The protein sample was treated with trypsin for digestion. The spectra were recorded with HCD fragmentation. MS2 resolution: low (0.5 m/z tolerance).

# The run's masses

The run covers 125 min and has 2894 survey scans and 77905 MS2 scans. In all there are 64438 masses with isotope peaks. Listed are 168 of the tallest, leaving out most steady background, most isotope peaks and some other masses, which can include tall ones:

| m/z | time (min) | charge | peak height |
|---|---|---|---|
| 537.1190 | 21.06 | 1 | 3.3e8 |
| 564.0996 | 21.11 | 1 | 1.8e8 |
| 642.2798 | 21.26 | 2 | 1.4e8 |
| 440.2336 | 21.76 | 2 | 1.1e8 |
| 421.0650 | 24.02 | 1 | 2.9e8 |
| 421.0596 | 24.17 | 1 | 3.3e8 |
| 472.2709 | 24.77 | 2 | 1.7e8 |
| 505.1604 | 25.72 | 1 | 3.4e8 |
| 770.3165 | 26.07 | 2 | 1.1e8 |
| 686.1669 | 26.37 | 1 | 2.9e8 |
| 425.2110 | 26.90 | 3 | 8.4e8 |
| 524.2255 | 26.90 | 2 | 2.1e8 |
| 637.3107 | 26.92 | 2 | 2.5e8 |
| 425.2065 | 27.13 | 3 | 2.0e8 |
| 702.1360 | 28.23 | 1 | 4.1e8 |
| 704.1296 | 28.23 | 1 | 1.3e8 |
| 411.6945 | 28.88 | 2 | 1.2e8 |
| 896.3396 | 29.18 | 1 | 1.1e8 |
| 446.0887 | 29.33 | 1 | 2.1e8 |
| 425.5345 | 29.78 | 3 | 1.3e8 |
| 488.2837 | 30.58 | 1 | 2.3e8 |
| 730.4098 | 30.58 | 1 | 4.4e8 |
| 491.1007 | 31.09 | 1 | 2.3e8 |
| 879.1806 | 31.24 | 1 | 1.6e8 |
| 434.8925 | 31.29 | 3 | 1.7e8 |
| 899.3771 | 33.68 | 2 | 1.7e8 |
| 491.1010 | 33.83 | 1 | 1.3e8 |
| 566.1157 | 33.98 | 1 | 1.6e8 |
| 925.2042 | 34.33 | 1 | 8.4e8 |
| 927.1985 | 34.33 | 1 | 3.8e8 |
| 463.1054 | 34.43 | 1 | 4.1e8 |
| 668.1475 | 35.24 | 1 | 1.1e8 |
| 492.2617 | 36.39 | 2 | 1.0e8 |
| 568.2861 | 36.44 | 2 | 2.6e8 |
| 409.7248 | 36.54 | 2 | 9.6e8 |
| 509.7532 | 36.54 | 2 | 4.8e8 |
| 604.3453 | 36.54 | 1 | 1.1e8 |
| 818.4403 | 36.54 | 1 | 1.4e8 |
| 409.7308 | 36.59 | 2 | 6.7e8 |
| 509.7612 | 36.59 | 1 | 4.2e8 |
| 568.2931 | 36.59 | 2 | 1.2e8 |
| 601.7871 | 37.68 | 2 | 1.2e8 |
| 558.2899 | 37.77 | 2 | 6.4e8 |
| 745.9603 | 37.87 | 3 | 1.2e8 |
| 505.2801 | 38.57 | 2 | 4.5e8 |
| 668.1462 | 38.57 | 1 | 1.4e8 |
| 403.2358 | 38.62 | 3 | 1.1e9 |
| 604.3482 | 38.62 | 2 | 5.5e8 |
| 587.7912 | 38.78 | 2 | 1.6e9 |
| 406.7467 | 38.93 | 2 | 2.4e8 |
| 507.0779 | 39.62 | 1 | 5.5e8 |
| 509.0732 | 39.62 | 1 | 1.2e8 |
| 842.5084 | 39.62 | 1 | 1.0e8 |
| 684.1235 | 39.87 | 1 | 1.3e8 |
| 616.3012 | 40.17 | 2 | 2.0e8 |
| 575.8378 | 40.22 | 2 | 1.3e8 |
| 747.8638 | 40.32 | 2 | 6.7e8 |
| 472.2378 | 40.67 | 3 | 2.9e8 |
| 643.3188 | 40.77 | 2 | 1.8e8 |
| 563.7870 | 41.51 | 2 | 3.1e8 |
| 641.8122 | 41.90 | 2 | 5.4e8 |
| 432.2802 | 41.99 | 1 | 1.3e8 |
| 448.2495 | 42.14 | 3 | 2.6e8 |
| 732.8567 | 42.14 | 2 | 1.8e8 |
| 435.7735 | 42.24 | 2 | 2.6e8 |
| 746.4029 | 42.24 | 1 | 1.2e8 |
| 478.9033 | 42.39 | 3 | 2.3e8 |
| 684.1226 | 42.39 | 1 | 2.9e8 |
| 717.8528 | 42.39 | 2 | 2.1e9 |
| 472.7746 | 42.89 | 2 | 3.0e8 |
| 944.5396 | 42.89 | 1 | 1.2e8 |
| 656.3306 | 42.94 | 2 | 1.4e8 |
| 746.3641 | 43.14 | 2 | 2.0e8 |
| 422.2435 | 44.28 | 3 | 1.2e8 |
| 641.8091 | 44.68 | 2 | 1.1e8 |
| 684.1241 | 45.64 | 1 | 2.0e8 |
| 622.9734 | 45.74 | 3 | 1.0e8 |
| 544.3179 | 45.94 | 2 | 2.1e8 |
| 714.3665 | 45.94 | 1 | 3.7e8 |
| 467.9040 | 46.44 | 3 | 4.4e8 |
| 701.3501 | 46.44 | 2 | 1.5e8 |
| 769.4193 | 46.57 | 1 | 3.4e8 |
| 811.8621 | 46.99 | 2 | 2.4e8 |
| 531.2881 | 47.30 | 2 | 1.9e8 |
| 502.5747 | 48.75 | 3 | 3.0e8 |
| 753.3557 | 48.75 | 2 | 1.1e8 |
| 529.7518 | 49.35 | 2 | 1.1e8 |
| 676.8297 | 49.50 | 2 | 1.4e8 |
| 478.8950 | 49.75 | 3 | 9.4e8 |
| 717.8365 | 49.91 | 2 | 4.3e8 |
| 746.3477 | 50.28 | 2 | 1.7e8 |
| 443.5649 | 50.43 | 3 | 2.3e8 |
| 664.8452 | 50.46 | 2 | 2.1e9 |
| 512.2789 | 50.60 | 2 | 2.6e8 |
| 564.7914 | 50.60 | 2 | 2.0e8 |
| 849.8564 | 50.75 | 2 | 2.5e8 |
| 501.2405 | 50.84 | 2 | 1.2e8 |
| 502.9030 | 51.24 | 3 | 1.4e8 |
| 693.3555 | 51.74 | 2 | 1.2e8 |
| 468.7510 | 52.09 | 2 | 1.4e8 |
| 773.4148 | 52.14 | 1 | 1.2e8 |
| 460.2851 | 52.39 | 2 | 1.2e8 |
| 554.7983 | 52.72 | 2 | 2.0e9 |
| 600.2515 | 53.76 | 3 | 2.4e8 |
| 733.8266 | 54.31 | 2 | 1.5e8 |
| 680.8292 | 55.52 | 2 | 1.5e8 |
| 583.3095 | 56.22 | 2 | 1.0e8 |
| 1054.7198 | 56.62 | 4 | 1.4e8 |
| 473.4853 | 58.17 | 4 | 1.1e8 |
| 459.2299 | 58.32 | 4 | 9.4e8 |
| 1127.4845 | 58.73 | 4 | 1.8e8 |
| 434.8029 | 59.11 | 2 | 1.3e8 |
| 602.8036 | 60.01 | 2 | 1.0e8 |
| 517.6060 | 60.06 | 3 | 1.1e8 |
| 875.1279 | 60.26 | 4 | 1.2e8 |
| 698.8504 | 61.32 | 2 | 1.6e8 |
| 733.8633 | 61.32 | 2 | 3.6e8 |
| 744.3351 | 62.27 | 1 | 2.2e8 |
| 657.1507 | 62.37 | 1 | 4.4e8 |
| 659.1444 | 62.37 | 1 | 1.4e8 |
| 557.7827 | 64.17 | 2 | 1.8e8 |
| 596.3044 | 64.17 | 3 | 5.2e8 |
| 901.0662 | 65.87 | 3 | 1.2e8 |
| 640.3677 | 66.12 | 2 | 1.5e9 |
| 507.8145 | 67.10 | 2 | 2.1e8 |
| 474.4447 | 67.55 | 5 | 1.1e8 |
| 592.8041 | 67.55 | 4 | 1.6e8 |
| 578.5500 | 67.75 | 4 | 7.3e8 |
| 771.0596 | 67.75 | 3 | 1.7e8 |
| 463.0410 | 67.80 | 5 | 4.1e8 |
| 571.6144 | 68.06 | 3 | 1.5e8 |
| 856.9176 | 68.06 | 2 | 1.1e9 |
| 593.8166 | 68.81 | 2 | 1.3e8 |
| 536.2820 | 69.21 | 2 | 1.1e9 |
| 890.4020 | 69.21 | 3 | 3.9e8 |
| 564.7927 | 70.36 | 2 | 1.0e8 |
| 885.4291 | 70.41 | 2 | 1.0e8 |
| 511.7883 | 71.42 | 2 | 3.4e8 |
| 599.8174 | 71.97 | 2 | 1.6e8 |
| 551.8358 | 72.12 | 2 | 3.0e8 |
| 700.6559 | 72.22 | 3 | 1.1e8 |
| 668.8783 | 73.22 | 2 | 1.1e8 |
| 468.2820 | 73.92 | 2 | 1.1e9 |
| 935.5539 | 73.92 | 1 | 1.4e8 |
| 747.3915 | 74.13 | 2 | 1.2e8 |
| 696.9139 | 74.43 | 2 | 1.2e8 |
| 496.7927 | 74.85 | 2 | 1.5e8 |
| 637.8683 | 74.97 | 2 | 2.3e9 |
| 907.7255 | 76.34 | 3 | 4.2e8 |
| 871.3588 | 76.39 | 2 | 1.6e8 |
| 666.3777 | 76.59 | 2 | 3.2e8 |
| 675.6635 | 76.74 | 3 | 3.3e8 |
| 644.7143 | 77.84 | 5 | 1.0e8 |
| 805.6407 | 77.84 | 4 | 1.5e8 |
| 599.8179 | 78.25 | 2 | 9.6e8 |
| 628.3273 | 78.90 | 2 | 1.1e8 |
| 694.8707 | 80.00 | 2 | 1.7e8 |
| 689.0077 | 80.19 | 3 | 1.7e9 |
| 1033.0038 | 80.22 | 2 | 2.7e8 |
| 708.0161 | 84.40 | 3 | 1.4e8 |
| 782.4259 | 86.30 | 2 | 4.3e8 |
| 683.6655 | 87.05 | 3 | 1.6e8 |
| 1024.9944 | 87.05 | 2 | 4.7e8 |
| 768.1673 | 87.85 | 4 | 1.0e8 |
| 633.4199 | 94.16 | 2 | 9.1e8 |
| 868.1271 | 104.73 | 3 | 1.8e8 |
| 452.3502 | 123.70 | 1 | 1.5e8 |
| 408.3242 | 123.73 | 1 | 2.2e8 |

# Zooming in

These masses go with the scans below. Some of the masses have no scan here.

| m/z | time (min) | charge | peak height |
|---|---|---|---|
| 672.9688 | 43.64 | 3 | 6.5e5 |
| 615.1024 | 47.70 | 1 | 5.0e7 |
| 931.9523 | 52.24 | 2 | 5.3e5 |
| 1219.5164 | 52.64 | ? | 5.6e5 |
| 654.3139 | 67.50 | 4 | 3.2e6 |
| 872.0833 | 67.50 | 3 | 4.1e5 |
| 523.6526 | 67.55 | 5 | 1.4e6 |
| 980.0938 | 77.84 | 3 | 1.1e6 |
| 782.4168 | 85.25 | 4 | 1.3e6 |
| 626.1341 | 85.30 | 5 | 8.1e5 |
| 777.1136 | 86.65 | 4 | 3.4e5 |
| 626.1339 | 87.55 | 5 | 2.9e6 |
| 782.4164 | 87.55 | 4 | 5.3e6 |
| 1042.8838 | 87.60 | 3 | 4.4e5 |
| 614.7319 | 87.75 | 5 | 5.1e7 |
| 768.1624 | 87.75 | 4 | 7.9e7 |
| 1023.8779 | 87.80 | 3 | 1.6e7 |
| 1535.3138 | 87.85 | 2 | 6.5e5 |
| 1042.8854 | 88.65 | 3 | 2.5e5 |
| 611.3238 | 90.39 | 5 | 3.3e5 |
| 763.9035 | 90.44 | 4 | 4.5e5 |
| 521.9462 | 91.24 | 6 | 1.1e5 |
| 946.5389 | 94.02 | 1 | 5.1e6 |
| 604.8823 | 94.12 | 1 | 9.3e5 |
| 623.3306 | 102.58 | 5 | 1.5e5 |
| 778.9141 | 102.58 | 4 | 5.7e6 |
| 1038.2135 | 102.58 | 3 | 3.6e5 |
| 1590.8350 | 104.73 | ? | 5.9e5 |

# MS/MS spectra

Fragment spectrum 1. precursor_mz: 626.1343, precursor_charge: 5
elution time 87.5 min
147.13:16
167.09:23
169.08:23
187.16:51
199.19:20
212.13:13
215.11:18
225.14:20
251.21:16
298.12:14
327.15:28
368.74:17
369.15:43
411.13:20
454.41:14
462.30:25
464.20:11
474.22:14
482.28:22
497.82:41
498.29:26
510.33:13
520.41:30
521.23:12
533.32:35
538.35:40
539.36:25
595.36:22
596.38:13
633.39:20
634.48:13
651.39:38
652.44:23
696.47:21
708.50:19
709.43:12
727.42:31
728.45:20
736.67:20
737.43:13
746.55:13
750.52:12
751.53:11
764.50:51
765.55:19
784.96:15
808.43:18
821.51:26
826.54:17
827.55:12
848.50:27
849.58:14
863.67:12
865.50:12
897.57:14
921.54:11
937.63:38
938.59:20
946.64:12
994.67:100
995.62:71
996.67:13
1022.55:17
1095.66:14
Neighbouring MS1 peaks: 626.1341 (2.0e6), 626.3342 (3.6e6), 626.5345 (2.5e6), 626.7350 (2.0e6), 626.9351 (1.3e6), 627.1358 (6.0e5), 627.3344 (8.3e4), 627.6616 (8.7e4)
Peak identities:
994.67: y9
995.62: y9+i
764.50: b7
497.82: y9^2
538.35: b5
651.39: b6
533.32: y5
727.42: y6
520.41: b14^3 or b5-18
462.30: y4
633.39: b6-18
199.19: a2
765.55: b7+i
808.43: y7-18
826.54: y7
147.13: y1
784.96: y14^2
1095.66: y10
897.57: y8
510.33: a5
946.64: b9-18
827.55: y7+i
863.67: b8
Best hit: LLSHSLLVTLAC(+57.02)HLPNDFTPAVH(+57.02)ASLDK
ID confidence: 0.75
Could also be: none close

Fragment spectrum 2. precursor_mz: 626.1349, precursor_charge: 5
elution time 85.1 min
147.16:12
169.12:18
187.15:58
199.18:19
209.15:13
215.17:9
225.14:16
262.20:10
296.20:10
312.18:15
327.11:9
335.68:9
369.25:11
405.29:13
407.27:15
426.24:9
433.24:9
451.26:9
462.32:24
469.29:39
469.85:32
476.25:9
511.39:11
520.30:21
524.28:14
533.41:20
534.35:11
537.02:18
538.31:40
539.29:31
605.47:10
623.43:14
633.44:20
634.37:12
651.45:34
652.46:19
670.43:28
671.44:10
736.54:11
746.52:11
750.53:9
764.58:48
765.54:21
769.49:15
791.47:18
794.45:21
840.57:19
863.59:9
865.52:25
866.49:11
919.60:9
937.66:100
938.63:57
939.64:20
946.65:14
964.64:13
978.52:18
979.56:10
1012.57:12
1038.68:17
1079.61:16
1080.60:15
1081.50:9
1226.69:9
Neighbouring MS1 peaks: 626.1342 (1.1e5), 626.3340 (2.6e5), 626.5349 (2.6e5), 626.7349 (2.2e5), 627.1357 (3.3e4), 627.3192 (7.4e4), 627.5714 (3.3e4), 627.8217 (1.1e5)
Peak identities:
937.66: y9
938.63: y9+i
764.58: b7
538.31: b5
469.29: y9^2
651.45: b6
670.43: y6
462.32: y4
765.54: b7+i
533.41: y5
633.44: b6-18
199.18: a2
840.57: y8
1038.68: y10
769.49: y7
946.65: b9-18
623.43: a6
964.64: b9
147.16: y1
736.54: a7
746.52: b7-18
671.44: y6+i
262.20: y2
863.59: b8
451.26: b4
919.60: y9-18
Best hit: LLSHSLLVTLAC(+57.02)H(+57.02)LPNDFTPAVHASLDK
ID confidence: 0.50
Could also be: LLSHSLLVTLAC(+57.02)HLPND(+57.02)FTPAVHASLDK 0.25

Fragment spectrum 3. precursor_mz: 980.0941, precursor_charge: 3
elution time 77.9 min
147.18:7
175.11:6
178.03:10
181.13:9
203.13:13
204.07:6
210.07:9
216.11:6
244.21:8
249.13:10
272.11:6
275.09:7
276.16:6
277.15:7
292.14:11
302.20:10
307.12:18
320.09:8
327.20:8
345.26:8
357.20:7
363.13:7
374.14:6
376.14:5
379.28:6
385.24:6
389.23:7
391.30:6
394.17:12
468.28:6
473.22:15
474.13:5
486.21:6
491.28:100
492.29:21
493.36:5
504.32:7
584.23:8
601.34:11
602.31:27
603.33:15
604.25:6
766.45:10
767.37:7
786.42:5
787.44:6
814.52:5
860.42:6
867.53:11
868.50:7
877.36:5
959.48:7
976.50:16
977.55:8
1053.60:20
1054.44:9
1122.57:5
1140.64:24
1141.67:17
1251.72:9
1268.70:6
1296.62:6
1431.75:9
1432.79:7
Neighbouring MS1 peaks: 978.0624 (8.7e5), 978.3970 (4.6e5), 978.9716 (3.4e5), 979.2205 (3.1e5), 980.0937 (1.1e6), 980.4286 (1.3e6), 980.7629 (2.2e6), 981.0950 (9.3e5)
Peak identities:
491.28: y4
602.31: y5-17
1140.64: y10
492.29: y4+i
1053.60: y9
307.12: y2
1141.67: y10+i
976.50: b9
473.22: y4-18
203.13: b2
394.17: y3
601.34: y5-18
867.53: y7
766.45: y6
302.20: b3
1054.44: y9+i
1431.75: y12
977.55: b9+i
1432.79: y12+i
868.50: y7+i
959.48: b9-17
147.18: y1
860.42: b8-17
175.11: a2
1268.70: y11
877.36: b8
474.13: y4-18+i
1122.57: y10-18
Best hit: MAVEGDNC(+57.02)VFDGVIYQSGETFQPSC(+57.02)K
ID confidence: 0.99
Could also be: none close

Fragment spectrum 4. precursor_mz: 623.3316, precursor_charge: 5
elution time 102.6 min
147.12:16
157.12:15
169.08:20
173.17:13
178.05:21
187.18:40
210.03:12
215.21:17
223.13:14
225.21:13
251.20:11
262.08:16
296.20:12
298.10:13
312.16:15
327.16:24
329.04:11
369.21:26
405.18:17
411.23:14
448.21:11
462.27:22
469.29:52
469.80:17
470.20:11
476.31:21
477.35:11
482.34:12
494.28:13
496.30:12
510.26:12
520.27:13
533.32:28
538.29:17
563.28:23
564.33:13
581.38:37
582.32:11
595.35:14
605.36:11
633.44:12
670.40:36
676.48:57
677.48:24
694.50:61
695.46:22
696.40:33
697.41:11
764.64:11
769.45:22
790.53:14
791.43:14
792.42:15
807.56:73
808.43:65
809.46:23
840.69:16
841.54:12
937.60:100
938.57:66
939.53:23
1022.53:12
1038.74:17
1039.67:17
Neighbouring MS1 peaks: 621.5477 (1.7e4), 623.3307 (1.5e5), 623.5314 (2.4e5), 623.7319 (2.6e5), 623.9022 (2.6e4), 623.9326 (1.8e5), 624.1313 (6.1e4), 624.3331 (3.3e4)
Peak identities:
937.60: y9
807.56: b7
938.57: y9+i
694.50: b6
676.48: b12^2 or b6-18
469.29: y9^2
581.38: b5
670.40: y6
533.32: y5
462.27: y4
695.46: b6+i
769.45: y7
476.31: b4-18
262.08: y2
147.12: y1
157.12: b1
494.28: b4
582.32: b5+i
Best hit: (+43.01)-LLSHSLLVTLAC(+57.02)HLPNDFTPAVHASLDK
ID confidence: 0.90
Could also be: none close

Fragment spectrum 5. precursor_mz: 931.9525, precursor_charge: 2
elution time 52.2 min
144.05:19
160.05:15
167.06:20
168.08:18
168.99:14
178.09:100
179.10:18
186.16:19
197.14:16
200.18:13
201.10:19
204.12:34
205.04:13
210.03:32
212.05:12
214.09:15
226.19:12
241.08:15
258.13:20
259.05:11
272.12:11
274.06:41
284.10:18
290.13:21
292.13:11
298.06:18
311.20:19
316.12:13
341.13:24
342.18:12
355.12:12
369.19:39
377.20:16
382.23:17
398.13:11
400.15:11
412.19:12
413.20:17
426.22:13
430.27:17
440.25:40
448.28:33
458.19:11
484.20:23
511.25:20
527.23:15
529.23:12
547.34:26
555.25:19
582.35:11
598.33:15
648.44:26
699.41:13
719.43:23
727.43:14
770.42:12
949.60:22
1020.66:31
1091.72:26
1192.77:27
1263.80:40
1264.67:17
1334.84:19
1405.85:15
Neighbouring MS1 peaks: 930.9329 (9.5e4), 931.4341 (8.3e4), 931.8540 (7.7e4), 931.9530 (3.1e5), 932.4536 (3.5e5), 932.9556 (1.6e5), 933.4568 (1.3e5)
Peak identities:
1263.80: y13
440.25: b5-18
369.19: b4-18
448.28: y4
1020.66: y10
1192.77: y12
1091.72: y11
547.34: y5
648.44: y6
719.43: y7
949.60: y9
511.25: b6-18
1334.84: y14
298.06: b3-18
1264.67: y13+i
430.27: a5 or y4-18
377.20: y3
1405.85: y15
241.08: b2-18
316.12: b3
529.23: b6
582.35: b7-18
458.19: b5
Best hit: EEGAAAAATAATEATVATEK
ID confidence: 0.99
Could also be: none close

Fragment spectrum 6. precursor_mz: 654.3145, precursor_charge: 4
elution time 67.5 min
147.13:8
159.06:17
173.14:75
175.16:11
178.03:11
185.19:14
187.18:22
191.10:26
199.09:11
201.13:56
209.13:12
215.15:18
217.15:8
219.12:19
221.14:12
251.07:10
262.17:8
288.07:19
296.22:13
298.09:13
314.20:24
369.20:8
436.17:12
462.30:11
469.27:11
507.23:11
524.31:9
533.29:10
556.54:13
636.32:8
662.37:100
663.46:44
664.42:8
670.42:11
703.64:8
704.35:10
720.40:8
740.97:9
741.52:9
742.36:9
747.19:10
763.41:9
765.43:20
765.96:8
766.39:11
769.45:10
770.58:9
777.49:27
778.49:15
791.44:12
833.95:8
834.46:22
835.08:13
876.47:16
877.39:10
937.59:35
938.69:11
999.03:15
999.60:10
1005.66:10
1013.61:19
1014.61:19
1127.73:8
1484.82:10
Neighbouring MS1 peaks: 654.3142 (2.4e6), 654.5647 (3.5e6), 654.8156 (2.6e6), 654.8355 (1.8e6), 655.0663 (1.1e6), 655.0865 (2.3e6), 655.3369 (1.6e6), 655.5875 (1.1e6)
Peak identities:
662.37: y5
663.46: y5+i
777.49: y6
765.43: y12^2 or b20^3
1013.61: y8
159.06: b2
876.47: y7
778.49: y6+i
556.54: y13^3
436.17: y3
175.16: y1
877.39: y7+i
833.95: y13^2
703.64: y17^3
Best hit: GTFAELSELHC(+57.02)DKLHVDPENFR
ID confidence: 0.99
Could also be: none close

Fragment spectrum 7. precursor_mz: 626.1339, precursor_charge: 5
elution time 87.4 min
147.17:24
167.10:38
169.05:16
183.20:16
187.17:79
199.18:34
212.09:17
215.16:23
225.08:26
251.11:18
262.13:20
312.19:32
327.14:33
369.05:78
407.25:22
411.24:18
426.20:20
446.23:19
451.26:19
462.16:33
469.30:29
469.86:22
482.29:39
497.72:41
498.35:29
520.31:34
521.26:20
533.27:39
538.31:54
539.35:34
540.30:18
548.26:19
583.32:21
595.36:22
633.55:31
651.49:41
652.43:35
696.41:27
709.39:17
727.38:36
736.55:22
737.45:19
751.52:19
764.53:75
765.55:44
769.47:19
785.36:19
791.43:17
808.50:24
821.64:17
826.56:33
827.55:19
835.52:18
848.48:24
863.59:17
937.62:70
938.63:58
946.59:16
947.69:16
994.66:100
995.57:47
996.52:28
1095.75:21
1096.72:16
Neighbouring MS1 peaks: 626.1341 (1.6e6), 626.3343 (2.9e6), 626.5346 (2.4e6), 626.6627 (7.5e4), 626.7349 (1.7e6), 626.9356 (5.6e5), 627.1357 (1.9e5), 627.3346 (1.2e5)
Peak identities: -
Best hit: unknown

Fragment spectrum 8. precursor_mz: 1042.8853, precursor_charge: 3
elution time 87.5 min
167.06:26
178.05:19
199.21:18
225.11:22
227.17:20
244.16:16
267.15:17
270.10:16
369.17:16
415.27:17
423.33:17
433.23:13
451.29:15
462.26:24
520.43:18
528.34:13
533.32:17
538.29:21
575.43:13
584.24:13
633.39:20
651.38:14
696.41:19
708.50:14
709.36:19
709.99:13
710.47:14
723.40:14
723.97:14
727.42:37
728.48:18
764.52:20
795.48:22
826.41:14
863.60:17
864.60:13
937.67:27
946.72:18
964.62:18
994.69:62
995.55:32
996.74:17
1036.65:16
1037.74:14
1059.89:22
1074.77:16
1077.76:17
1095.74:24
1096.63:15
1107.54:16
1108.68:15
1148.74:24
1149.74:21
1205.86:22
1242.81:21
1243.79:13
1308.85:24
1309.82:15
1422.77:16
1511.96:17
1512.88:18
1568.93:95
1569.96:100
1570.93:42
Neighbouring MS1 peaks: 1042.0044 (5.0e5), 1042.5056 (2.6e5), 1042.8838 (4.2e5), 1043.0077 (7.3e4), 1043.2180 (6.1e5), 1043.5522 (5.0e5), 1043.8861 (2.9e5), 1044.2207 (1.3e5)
Peak identities:
1569.96: y14+i
1568.93: y14
994.69: y9
727.42: y6
995.55: y9+i
462.26: y4
1308.85: b12
1148.74: b11
1095.74: y10
1149.74: b11+i
538.29: b5
1242.81: y11
764.52: b7
633.39: b6-18
227.17: b2
709.36: y6-18
199.21: a2
520.43: b5-18 or b14^3
946.72: b9-18
728.48: y6+i
964.62: b9
863.60: b8
533.32: y5
423.33: a4 or b8-18^2
1077.76: b10
244.16: y2-18
451.29: b4
1096.63: y10+i
1309.82: b12+i
723.40: b13^2
651.38: b6
826.41: y7
433.23: b4-18
1243.79: y11+i
Best hit: LLSHSLLVTLAC(+57.02)HLPNDFTPAVH(+57.02)ASLDK
ID confidence: 0.75
Could also be: none close

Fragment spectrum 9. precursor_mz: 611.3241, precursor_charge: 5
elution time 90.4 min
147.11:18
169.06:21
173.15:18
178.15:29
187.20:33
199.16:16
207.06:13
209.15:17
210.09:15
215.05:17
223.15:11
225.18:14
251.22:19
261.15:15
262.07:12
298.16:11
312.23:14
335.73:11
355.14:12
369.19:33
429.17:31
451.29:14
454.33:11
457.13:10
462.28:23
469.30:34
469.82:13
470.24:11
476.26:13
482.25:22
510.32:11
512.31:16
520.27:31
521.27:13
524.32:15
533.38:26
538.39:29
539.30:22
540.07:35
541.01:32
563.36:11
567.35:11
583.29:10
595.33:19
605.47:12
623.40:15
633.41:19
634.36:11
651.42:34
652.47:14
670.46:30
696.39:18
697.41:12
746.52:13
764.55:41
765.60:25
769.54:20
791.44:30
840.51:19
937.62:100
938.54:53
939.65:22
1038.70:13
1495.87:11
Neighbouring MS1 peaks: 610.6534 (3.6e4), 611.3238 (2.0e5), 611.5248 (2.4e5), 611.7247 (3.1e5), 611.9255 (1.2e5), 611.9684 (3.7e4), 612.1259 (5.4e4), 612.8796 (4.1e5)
Relative to scan 4, this peptide measures about 60.04 Da lighter. Shared peaks include scan 4's y1, y4, y5, y6, y7, y9 and y9^2.
Peak identities:
937.62: y9
938.54: y9+i
764.55: b7
651.42: b6
469.30: y9^2
670.46: y6
538.39: b5
533.38: y5
765.60: b7+i
462.28: y4
769.54: y7
633.41: b6-18
840.51: y8
147.11: y1
209.15: b2-18
451.29: b4
746.52: b7-18
1038.70: y10
335.73: y6^2
Best hit: LLSHSLLVTLAC(+57.02)HLPN(-17.03)DFTPAVHASLDK
ID confidence: 0.65
Could also be: none close

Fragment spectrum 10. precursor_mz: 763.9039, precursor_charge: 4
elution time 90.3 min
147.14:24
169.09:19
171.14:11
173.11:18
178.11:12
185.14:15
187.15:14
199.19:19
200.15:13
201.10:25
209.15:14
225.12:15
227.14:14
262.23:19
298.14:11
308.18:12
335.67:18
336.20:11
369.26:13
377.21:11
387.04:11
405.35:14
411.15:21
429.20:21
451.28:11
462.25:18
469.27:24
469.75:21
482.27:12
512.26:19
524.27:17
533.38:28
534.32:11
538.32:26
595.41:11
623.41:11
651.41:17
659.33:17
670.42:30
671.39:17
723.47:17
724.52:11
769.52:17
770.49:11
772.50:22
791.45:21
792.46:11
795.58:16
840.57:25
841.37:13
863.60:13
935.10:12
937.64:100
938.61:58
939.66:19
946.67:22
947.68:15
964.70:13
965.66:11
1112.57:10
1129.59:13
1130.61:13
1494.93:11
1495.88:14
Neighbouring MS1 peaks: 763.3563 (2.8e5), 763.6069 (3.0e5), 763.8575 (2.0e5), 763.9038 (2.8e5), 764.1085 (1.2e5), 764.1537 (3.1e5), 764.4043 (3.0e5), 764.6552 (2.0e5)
Against scan 4, the neutral mass is about 60.04 Da lighter. Recurring here: scan 4's y1, y2, y4, y5, y6, y7 and y9.
Peak identities:
937.64: y9
938.61: y9+i
670.42: y6
533.38: y5
538.32: b5
840.57: y8
147.14: y1
946.67: b9-18
199.19: a2
262.23: y2
462.25: y4
671.39: y6+i
723.47: b13^2
769.52: y7
651.41: b6
947.68: b9-18+i
209.15: b2-18
227.14: b2
863.60: b8
964.70: b9
623.41: b17^3 or a6
1494.93: y14
770.49: y7+i
451.28: b4
534.32: y5+i
Best hit: LLSHSLLVTLAC(+57.02)HLPN(-17.03)DFTPAVHASLDK
ID confidence: 0.70
Could also be: none close

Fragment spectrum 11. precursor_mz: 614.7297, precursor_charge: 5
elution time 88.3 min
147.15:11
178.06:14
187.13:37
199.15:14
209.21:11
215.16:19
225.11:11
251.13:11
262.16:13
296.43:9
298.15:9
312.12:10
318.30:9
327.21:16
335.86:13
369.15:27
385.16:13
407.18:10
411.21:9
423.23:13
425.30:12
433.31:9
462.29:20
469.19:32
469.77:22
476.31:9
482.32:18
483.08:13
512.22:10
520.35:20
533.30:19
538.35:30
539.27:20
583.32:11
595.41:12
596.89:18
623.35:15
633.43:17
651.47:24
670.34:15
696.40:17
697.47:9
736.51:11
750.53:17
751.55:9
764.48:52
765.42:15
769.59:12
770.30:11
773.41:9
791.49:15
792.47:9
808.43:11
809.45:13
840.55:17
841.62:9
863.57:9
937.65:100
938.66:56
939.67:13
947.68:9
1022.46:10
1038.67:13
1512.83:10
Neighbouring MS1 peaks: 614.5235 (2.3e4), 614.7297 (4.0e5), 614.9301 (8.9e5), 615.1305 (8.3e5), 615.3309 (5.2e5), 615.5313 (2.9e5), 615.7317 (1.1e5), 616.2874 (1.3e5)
Relative to scan 4, this peptide measures about 43.01 Da lighter. The peaks in common include that scan's y1, y2, y4, y5, y6, y9 and y9^2. Shifted by that mass: scan 4's b5 to 538.35, b6 to 651.47, b7 to 764.48.
Peak identities:
937.65: y9
938.66: y9+i
764.48: b7
469.19: y9^2
538.35: b5
651.47: b6
520.35: b5-18 or b14^3
462.29: y4
533.30: y5
633.43: b6-18
840.55: y8
670.34: y6
765.42: b7+i
199.15: a2
262.16: y2
335.86: y6^2
1038.67: y10
769.59: y7 or y21^3
736.51: a7 or y20^3
209.21: b2-18
147.15: y1
433.31: b4-18
841.62: y8+i
863.57: b8
Best hit: LLSHSLLVTLAC(+57.02)HLPNDFTPAVHASLDK
ID confidence: 0.99
Could also be: none close

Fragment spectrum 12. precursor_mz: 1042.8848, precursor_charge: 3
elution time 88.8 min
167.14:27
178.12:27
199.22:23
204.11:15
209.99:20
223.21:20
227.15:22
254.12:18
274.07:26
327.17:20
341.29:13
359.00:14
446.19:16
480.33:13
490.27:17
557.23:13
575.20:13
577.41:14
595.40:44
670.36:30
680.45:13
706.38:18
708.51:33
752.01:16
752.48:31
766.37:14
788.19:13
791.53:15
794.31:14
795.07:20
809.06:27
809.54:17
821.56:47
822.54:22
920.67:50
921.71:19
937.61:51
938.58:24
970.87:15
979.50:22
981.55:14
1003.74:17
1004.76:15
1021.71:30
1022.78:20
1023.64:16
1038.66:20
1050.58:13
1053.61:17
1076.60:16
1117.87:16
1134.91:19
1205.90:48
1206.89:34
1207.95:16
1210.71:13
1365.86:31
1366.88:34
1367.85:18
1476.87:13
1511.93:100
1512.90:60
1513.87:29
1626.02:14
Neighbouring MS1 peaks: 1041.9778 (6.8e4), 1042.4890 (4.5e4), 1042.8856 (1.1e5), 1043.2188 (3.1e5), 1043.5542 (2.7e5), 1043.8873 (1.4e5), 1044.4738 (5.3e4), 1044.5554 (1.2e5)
Against scan 11, this peptide measures about 57.02 Da heavier. Recurring here: scan 11's y6, y9 and y10. Moved by the same mass: scan 11's b5 to 595.40, b6 to 708.51, b7 to 821.56, b8 to 920.67.
Peak identities:
1511.93: y14
1512.90: y14+i
937.61: y9
920.67: b8
1205.90: b11
821.56: b7
595.40: b5
1206.89: b11+i
708.51: b6
1365.86: b12
1021.71: b9
670.36: y6
938.58: y9+i
199.22: a2
227.15: b2
1038.66: y10
1022.78: b9+i
1134.91: b10
921.71: b8+i
1003.74: b9-18
1053.61: y19^2
490.27: b4-18
752.01: b13^2
577.41: b5-18
Best hit: LLSH(+57.02)SLLVTLAC(+57.02)HLPNDFTPAVHASLDK
ID confidence: 0.60
Could also be: (+57.02)-LLSHSLLVTLAC(+57.02)HLPNDFTPAVHASLDK 0.10

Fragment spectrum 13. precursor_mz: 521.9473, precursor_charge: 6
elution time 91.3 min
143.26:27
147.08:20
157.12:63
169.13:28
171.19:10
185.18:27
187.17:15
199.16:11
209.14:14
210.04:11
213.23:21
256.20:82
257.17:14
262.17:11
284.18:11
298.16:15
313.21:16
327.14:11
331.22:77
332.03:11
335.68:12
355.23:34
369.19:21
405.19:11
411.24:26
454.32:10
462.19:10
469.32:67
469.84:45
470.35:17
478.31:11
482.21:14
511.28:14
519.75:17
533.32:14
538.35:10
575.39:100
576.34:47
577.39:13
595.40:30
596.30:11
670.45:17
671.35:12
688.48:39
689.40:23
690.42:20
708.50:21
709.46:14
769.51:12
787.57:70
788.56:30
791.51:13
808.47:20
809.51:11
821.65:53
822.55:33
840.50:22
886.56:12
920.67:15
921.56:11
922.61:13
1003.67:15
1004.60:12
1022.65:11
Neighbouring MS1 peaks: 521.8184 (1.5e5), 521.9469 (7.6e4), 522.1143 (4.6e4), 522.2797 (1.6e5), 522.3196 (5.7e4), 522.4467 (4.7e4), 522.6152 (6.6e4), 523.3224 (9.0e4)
Relative to scan 11, this peptide measures about 57.03 Da heavier. Shared peaks include scan 11's y1, y2, y4, y5, y6, y8 and y9^2. Shifted by that mass: that scan's b5 to 595.40, b6 to 708.50, b7 to 821.65, b8 to 920.67.
Peak identities:
256.20: a2
469.32: y9^2
821.65: b7
822.55: b7+i
595.40: b5
143.26: a1
840.50: y8
708.50: b6
808.47: b14^2
147.08: y1
670.45: y6
1003.67: b9-18
920.67: b8
533.32: y5
769.51: y7
1004.60: b9-18+i
596.30: b5+i
284.18: b2
262.17: y2
921.56: b8+i
462.19: y4
171.19: b1
Best hit: (+57.02)-LLSHSLLVTLAC(+57.02)HLPNDFTPAVHASLDK
ID confidence: 0.75
Could also be: LLSH(+57.02)SLLVTLAC(+57.02)HLPNDFTPAVHASLDK 0.10

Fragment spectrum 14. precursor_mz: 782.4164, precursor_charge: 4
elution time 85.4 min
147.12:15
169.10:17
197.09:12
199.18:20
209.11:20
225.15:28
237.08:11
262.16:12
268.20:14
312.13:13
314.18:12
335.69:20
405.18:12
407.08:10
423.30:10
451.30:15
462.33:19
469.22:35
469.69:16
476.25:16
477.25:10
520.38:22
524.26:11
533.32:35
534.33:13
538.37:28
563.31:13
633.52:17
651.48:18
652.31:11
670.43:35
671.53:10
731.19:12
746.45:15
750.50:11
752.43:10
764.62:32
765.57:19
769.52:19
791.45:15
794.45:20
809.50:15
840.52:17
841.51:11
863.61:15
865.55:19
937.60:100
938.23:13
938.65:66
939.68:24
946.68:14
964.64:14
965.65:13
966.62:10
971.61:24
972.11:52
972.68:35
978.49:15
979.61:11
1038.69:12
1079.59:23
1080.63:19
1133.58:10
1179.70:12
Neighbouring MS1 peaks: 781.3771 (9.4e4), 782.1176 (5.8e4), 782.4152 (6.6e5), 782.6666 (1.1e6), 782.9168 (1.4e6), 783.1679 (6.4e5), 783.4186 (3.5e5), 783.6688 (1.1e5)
Peak identities:
937.60: y9
670.43: y6
533.32: y5
469.22: y9^2
764.62: b7
538.37: b5
971.61: b17^2
199.18: a2
769.52: y7
765.57: b7+i
462.33: y4
651.48: b6
840.52: y8
863.61: b8
451.30: b4
147.12: y1
946.68: b9-18
964.64: b9
534.33: y5+i
1038.69: y10
314.18: b3
1179.70: b21^2
262.16: y2
671.53: y6+i
423.30: a4 or b8-18^2
752.43: y7-17
Best hit: LLSHSLLVTLAC(+57.02)HLPND(+57.02)FTPAVHASLDK
ID confidence: 0.35
Could also be: LLSHSLLVTLAC(+57.02)H(+57.02)LPNDFTPAVHASLDK 0.35

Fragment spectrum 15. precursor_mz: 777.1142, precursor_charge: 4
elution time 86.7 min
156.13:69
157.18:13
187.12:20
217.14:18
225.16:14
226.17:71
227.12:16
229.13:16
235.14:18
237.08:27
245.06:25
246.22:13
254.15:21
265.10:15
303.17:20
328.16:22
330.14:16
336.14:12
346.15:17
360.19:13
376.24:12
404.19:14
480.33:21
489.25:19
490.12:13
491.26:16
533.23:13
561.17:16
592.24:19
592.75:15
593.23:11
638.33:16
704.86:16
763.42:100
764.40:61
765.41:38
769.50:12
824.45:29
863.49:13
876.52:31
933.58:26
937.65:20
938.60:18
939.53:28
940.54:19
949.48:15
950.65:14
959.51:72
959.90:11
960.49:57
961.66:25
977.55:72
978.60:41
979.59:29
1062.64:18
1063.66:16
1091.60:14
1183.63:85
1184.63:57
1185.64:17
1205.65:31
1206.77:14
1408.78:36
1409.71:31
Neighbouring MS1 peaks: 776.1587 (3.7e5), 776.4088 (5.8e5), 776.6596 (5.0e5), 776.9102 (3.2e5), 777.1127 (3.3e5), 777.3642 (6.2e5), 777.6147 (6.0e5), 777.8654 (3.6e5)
Peak identities:
763.42: b6
1183.63: y10
977.55: b8
959.51: b8-18
226.17: a2
156.13: y1
764.40: b6+i
1184.63: y10+i
978.60: b8+i
1408.78: y12
1205.65: b10
1409.71: y12+i
876.52: b7
824.45: y7
939.53: y8
254.15: b2
303.17: y2
940.54: y8+i
489.25: b8^2
1062.64: a9
638.33: y5
404.19: y3
1206.77: b10+i
Best hit: RPC(+57.02)FSDLTLDETYVPKPFDGESFTFH
ID confidence: 0.99
Could also be: none close

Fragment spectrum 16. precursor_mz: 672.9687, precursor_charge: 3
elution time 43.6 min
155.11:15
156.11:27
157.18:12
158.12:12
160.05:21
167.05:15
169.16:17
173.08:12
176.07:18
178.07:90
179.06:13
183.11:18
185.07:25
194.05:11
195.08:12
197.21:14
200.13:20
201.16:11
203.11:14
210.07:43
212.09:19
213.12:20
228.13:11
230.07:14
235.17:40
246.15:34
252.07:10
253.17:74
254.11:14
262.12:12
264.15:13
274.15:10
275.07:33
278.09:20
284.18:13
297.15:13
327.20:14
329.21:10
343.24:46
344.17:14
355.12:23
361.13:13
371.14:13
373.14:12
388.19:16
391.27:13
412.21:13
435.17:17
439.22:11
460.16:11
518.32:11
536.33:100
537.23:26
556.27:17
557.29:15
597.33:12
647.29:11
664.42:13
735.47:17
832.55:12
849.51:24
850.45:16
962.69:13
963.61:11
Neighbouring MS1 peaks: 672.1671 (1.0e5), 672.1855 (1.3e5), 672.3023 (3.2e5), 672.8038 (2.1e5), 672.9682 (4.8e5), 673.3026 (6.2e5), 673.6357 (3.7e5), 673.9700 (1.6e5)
Peak identities:
536.33: y5
253.17: y2
235.17: y2-18
156.11: y1
537.23: y5+i
849.51: y8
213.12: b2-18
735.47: y7
850.45: y8+i
391.27: b3
664.42: y6
518.32: y5-18
647.29: b5-18 or y6-17
439.22: y4
Best hit: ETC(+57.02)NC(+57.02)LYNINAKPGEPH
ID confidence: 0.99
Could also be: none close

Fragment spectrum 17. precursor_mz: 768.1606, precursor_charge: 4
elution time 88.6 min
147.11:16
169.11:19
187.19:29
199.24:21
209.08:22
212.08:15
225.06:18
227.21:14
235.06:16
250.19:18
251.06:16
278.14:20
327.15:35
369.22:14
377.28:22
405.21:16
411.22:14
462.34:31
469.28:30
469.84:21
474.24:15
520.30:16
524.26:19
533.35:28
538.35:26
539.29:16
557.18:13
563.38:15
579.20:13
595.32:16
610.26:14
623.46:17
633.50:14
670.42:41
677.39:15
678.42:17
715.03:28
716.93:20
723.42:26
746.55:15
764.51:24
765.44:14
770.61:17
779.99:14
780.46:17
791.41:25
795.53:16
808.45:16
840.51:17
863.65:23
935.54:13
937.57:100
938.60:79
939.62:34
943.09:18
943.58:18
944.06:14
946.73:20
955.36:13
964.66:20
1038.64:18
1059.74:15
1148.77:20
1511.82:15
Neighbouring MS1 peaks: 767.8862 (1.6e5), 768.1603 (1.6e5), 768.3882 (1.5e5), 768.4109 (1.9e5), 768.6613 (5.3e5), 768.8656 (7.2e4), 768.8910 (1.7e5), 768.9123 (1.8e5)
Same neutral mass as scan 11, in a different charge state and at about the same time. Recurring here: scan 11's y1, y4, y5, y6, y8, y9, y9^2 and y10.
Peak identities:
937.57: y9
670.42: y6
462.34: y4
469.28: y9^2
533.35: y5
538.35: b5
723.42: b13^2
764.51: b7
863.65: b8
199.24: a2
946.73: b9-18
1148.77: b11
964.66: b9
1038.64: y10
943.09: b17^2
840.51: y8
678.42: b18^3
147.11: y1
1511.82: y14
746.55: b7-18
1059.74: b10-18
779.99: b14^2
633.50: b6-18
227.21: b2
765.44: b7+i
Best hit: LLSHSLLVTLAC(+57.02)HLPNDFTPAVHASLDK
ID confidence: 0.99
Could also be: none close

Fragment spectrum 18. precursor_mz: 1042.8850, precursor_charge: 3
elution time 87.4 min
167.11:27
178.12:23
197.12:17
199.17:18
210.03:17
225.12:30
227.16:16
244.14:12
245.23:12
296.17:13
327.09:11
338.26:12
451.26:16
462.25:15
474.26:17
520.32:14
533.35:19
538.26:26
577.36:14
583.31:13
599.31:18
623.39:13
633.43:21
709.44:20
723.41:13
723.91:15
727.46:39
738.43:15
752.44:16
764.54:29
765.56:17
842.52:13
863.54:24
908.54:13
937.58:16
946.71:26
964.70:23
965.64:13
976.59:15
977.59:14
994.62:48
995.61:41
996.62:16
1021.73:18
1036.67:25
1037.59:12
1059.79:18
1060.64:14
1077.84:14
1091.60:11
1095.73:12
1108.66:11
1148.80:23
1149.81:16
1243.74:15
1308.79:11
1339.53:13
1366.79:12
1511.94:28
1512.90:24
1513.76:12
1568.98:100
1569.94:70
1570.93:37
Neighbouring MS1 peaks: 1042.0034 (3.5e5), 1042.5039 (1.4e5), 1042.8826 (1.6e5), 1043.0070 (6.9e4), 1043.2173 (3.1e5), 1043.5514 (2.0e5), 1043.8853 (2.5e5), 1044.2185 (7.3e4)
Against scan 17, this peptide measures about 57.02 Da heavier. The peaks in common include scan 17's b5, b7, b8, b9, b11, b13^2, y4 and y5. Moved by the same mass: that scan's y6 to 727.46, y9 to 994.62, y10 to 1095.73, y14 to 1568.98.
Peak identities:
1568.98: y14
1569.94: y14+i
994.62: y9
727.46: y6
764.54: b7
538.26: b5
946.71: b9-18
863.54: b8
964.70: b9
1148.80: b11
633.43: b6-18
709.44: y6-18
533.35: y5
199.17: a2
1059.79: b10-18
765.56: b7+i
1149.81: b11+i
227.16: b2
451.26: b4
462.25: y4
976.59: y9-18
1060.64: b10-18+i
520.32: b5-18
1077.84: b10
965.64: b9+i
723.41: b13^2
1095.73: y10
1308.79: b12
Best hit: LLSHSLLVTLAC(+57.02)HLPNDFTPAVH(+57.02)ASLDK
ID confidence: 0.75
Could also be: none close

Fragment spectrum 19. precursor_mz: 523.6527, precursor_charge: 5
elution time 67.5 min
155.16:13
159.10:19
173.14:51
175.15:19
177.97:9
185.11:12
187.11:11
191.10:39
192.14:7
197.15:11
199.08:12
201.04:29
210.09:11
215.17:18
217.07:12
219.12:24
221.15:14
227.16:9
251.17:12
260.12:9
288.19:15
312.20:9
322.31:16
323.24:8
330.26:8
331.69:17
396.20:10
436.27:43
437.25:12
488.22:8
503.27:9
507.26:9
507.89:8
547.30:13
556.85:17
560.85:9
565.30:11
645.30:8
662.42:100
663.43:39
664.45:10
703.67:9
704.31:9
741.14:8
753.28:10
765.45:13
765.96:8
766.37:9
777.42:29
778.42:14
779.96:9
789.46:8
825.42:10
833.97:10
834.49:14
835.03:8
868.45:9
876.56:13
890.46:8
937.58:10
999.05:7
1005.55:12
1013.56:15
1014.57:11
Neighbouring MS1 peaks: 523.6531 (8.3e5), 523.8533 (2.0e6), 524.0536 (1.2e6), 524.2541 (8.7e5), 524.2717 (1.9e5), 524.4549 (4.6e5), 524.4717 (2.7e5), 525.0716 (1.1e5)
The same neutral mass as scan 6, at another charge and at about the same time. Shared peaks include scan 6's b2, y1, y3, y5, y6, y7, y8 and y13^2.
Peak identities:
662.42: y5
436.27: y3
663.43: y5+i
777.42: y6
159.10: b2
175.15: y1
331.69: y5^2
322.31: y2
1013.56: y8
288.19: b3-18
778.42: y6+i
547.30: y4-18
876.56: y7
765.45: y12^2
437.25: y3+i
1014.57: y8+i
565.30: y4
833.97: y13^2
507.26: y8^2
890.46: y14^2
488.22: b5-18
Best hit: GTFAELSELHC(+57.02)DKLHVDPENFR
ID confidence: 0.99
Could also be: none close

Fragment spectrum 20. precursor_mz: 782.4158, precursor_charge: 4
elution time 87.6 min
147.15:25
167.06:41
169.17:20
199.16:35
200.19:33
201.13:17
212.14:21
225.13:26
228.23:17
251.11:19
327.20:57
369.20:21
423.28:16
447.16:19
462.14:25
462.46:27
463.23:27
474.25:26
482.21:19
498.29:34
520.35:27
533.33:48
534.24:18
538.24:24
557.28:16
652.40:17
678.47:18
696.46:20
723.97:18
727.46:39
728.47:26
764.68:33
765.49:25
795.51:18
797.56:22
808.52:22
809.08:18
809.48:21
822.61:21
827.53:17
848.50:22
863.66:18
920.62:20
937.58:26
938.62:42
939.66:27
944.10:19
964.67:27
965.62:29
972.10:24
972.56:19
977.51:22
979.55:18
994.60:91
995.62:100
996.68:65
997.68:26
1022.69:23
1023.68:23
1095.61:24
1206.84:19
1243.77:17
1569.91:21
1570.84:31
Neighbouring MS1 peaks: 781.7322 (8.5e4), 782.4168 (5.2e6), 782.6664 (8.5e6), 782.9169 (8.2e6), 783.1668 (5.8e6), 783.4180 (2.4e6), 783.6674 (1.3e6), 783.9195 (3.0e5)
Peak identities:
994.60: y9
533.33: y5
938.62: y25^3
727.46: y6
199.16: a2
764.68: b7
520.35: b5-18
462.46: y4
964.67: b9
147.15: y1
538.24: b5
1095.61: y10
808.52: y7-18
977.51: y9-17
534.24: y5+i
863.66: b8
Best hit: LLSHSLLVTLAC(+57.02)HLPNDFTPAVH(+57.02)ASLDK
ID confidence: 0.40
Could also be: none close

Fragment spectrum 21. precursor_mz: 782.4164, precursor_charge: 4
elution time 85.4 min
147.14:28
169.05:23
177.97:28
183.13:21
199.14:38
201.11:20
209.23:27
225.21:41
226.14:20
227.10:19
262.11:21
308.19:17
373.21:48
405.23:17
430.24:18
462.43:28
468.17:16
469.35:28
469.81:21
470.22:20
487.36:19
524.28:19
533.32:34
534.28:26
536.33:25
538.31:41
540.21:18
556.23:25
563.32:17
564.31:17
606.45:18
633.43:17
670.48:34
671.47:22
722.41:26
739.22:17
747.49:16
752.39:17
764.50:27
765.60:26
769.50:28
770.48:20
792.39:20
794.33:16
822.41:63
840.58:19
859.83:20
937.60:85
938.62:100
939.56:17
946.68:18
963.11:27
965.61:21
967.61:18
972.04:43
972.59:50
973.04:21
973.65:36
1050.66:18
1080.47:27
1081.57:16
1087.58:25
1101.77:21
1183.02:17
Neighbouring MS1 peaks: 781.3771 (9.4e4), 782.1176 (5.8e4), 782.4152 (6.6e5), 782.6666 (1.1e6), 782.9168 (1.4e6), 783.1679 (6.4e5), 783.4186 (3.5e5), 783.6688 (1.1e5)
Against scan 17, this peptide measures about 57.02 Da heavier. Shared peaks include scan 17's b7, y1, y4, y5, y6, y8, y9 and y9^2.
Peak identities:
938.62: y25^3
937.60: y9
538.31: b5
199.14: a2
533.32: y5
670.48: y6
147.14: y1
769.50: y7
462.43: y4
469.35: y9^2
209.23: b2-18
764.50: b7
262.11: y2
840.58: y8
946.68: b9-18
633.43: b6-18
Best hit: LLSHSLLVTLAC(+57.02)H(+57.02)LPNDFTPAVHASLDK
ID confidence: 0.55
Could also be: LLSHSLLVTLAC(+57.02)HLPND(+57.02)FTPAVHASLDK 0.10

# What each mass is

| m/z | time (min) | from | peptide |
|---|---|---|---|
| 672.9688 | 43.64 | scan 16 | ETC(+57.02)NC(+57.02)LYNINAKPGEPH |
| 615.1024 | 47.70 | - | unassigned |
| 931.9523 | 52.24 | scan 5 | EEGAAAAATAATEATVATEK |
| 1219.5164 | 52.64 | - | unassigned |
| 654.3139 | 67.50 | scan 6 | GTFAELSELHC(+57.02)DKLHVDPENFR |
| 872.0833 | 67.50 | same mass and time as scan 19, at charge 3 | GTFAELSELHC(+57.02)DKLHVDPENFR |
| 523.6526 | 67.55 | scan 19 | GTFAELSELHC(+57.02)DKLHVDPENFR |
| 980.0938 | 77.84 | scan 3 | MAVEGDNC(+57.02)VFDGVIYQSGETFQPSC(+57.02)K |
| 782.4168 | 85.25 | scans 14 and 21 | LLSHSLLVTLAC(+57.02)H(+57.02)LPNDFTPAVHASLDK (uncertain) |
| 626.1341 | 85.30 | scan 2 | LLSHSLLVTLAC(+57.02)H(+57.02)LPNDFTPAVHASLDK (only a guess) |
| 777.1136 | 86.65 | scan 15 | RPC(+57.02)FSDLTLDETYVPKPFDGESFTFH |
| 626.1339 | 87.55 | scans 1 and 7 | LLSHSLLVTLAC(+57.02)HLPNDFTPAVH(+57.02)ASLDK (uncertain) |
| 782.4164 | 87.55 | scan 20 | LLSHSLLVTLAC(+57.02)HLPNDFTPAVH(+57.02)ASLDK (only a guess) |
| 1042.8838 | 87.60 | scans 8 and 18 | LLSHSLLVTLAC(+57.02)HLPNDFTPAVH(+57.02)ASLDK (uncertain) |
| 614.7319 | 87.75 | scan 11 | LLSHSLLVTLAC(+57.02)HLPNDFTPAVHASLDK |
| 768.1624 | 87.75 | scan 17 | LLSHSLLVTLAC(+57.02)HLPNDFTPAVHASLDK |
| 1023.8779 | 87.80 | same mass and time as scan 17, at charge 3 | LLSHSLLVTLAC(+57.02)HLPNDFTPAVHASLDK |
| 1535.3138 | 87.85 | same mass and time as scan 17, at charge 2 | LLSHSLLVTLAC(+57.02)HLPNDFTPAVHASLDK |
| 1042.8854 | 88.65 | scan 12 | LLSH(+57.02)SLLVTLAC(+57.02)HLPNDFTPAVHASLDK (uncertain) |
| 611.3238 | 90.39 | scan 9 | LLSHSLLVTLAC(+57.02)HLPN(-17.03)DFTPAVHASLDK (uncertain) |
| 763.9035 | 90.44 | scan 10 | LLSHSLLVTLAC(+57.02)HLPN(-17.03)DFTPAVHASLDK (uncertain) |
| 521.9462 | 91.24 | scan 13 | (+57.02)-LLSHSLLVTLAC(+57.02)HLPNDFTPAVHASLDK (site uncertain) |
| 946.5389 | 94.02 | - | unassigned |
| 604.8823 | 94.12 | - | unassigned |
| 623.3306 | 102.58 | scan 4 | (+43.01)-LLSHSLLVTLAC(+57.02)HLPNDFTPAVHASLDK |
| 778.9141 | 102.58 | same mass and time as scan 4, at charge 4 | (+43.01)-LLSHSLLVTLAC(+57.02)HLPNDFTPAVHASLDK |
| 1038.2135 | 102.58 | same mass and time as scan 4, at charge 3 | (+43.01)-LLSHSLLVTLAC(+57.02)HLPNDFTPAVHASLDK |
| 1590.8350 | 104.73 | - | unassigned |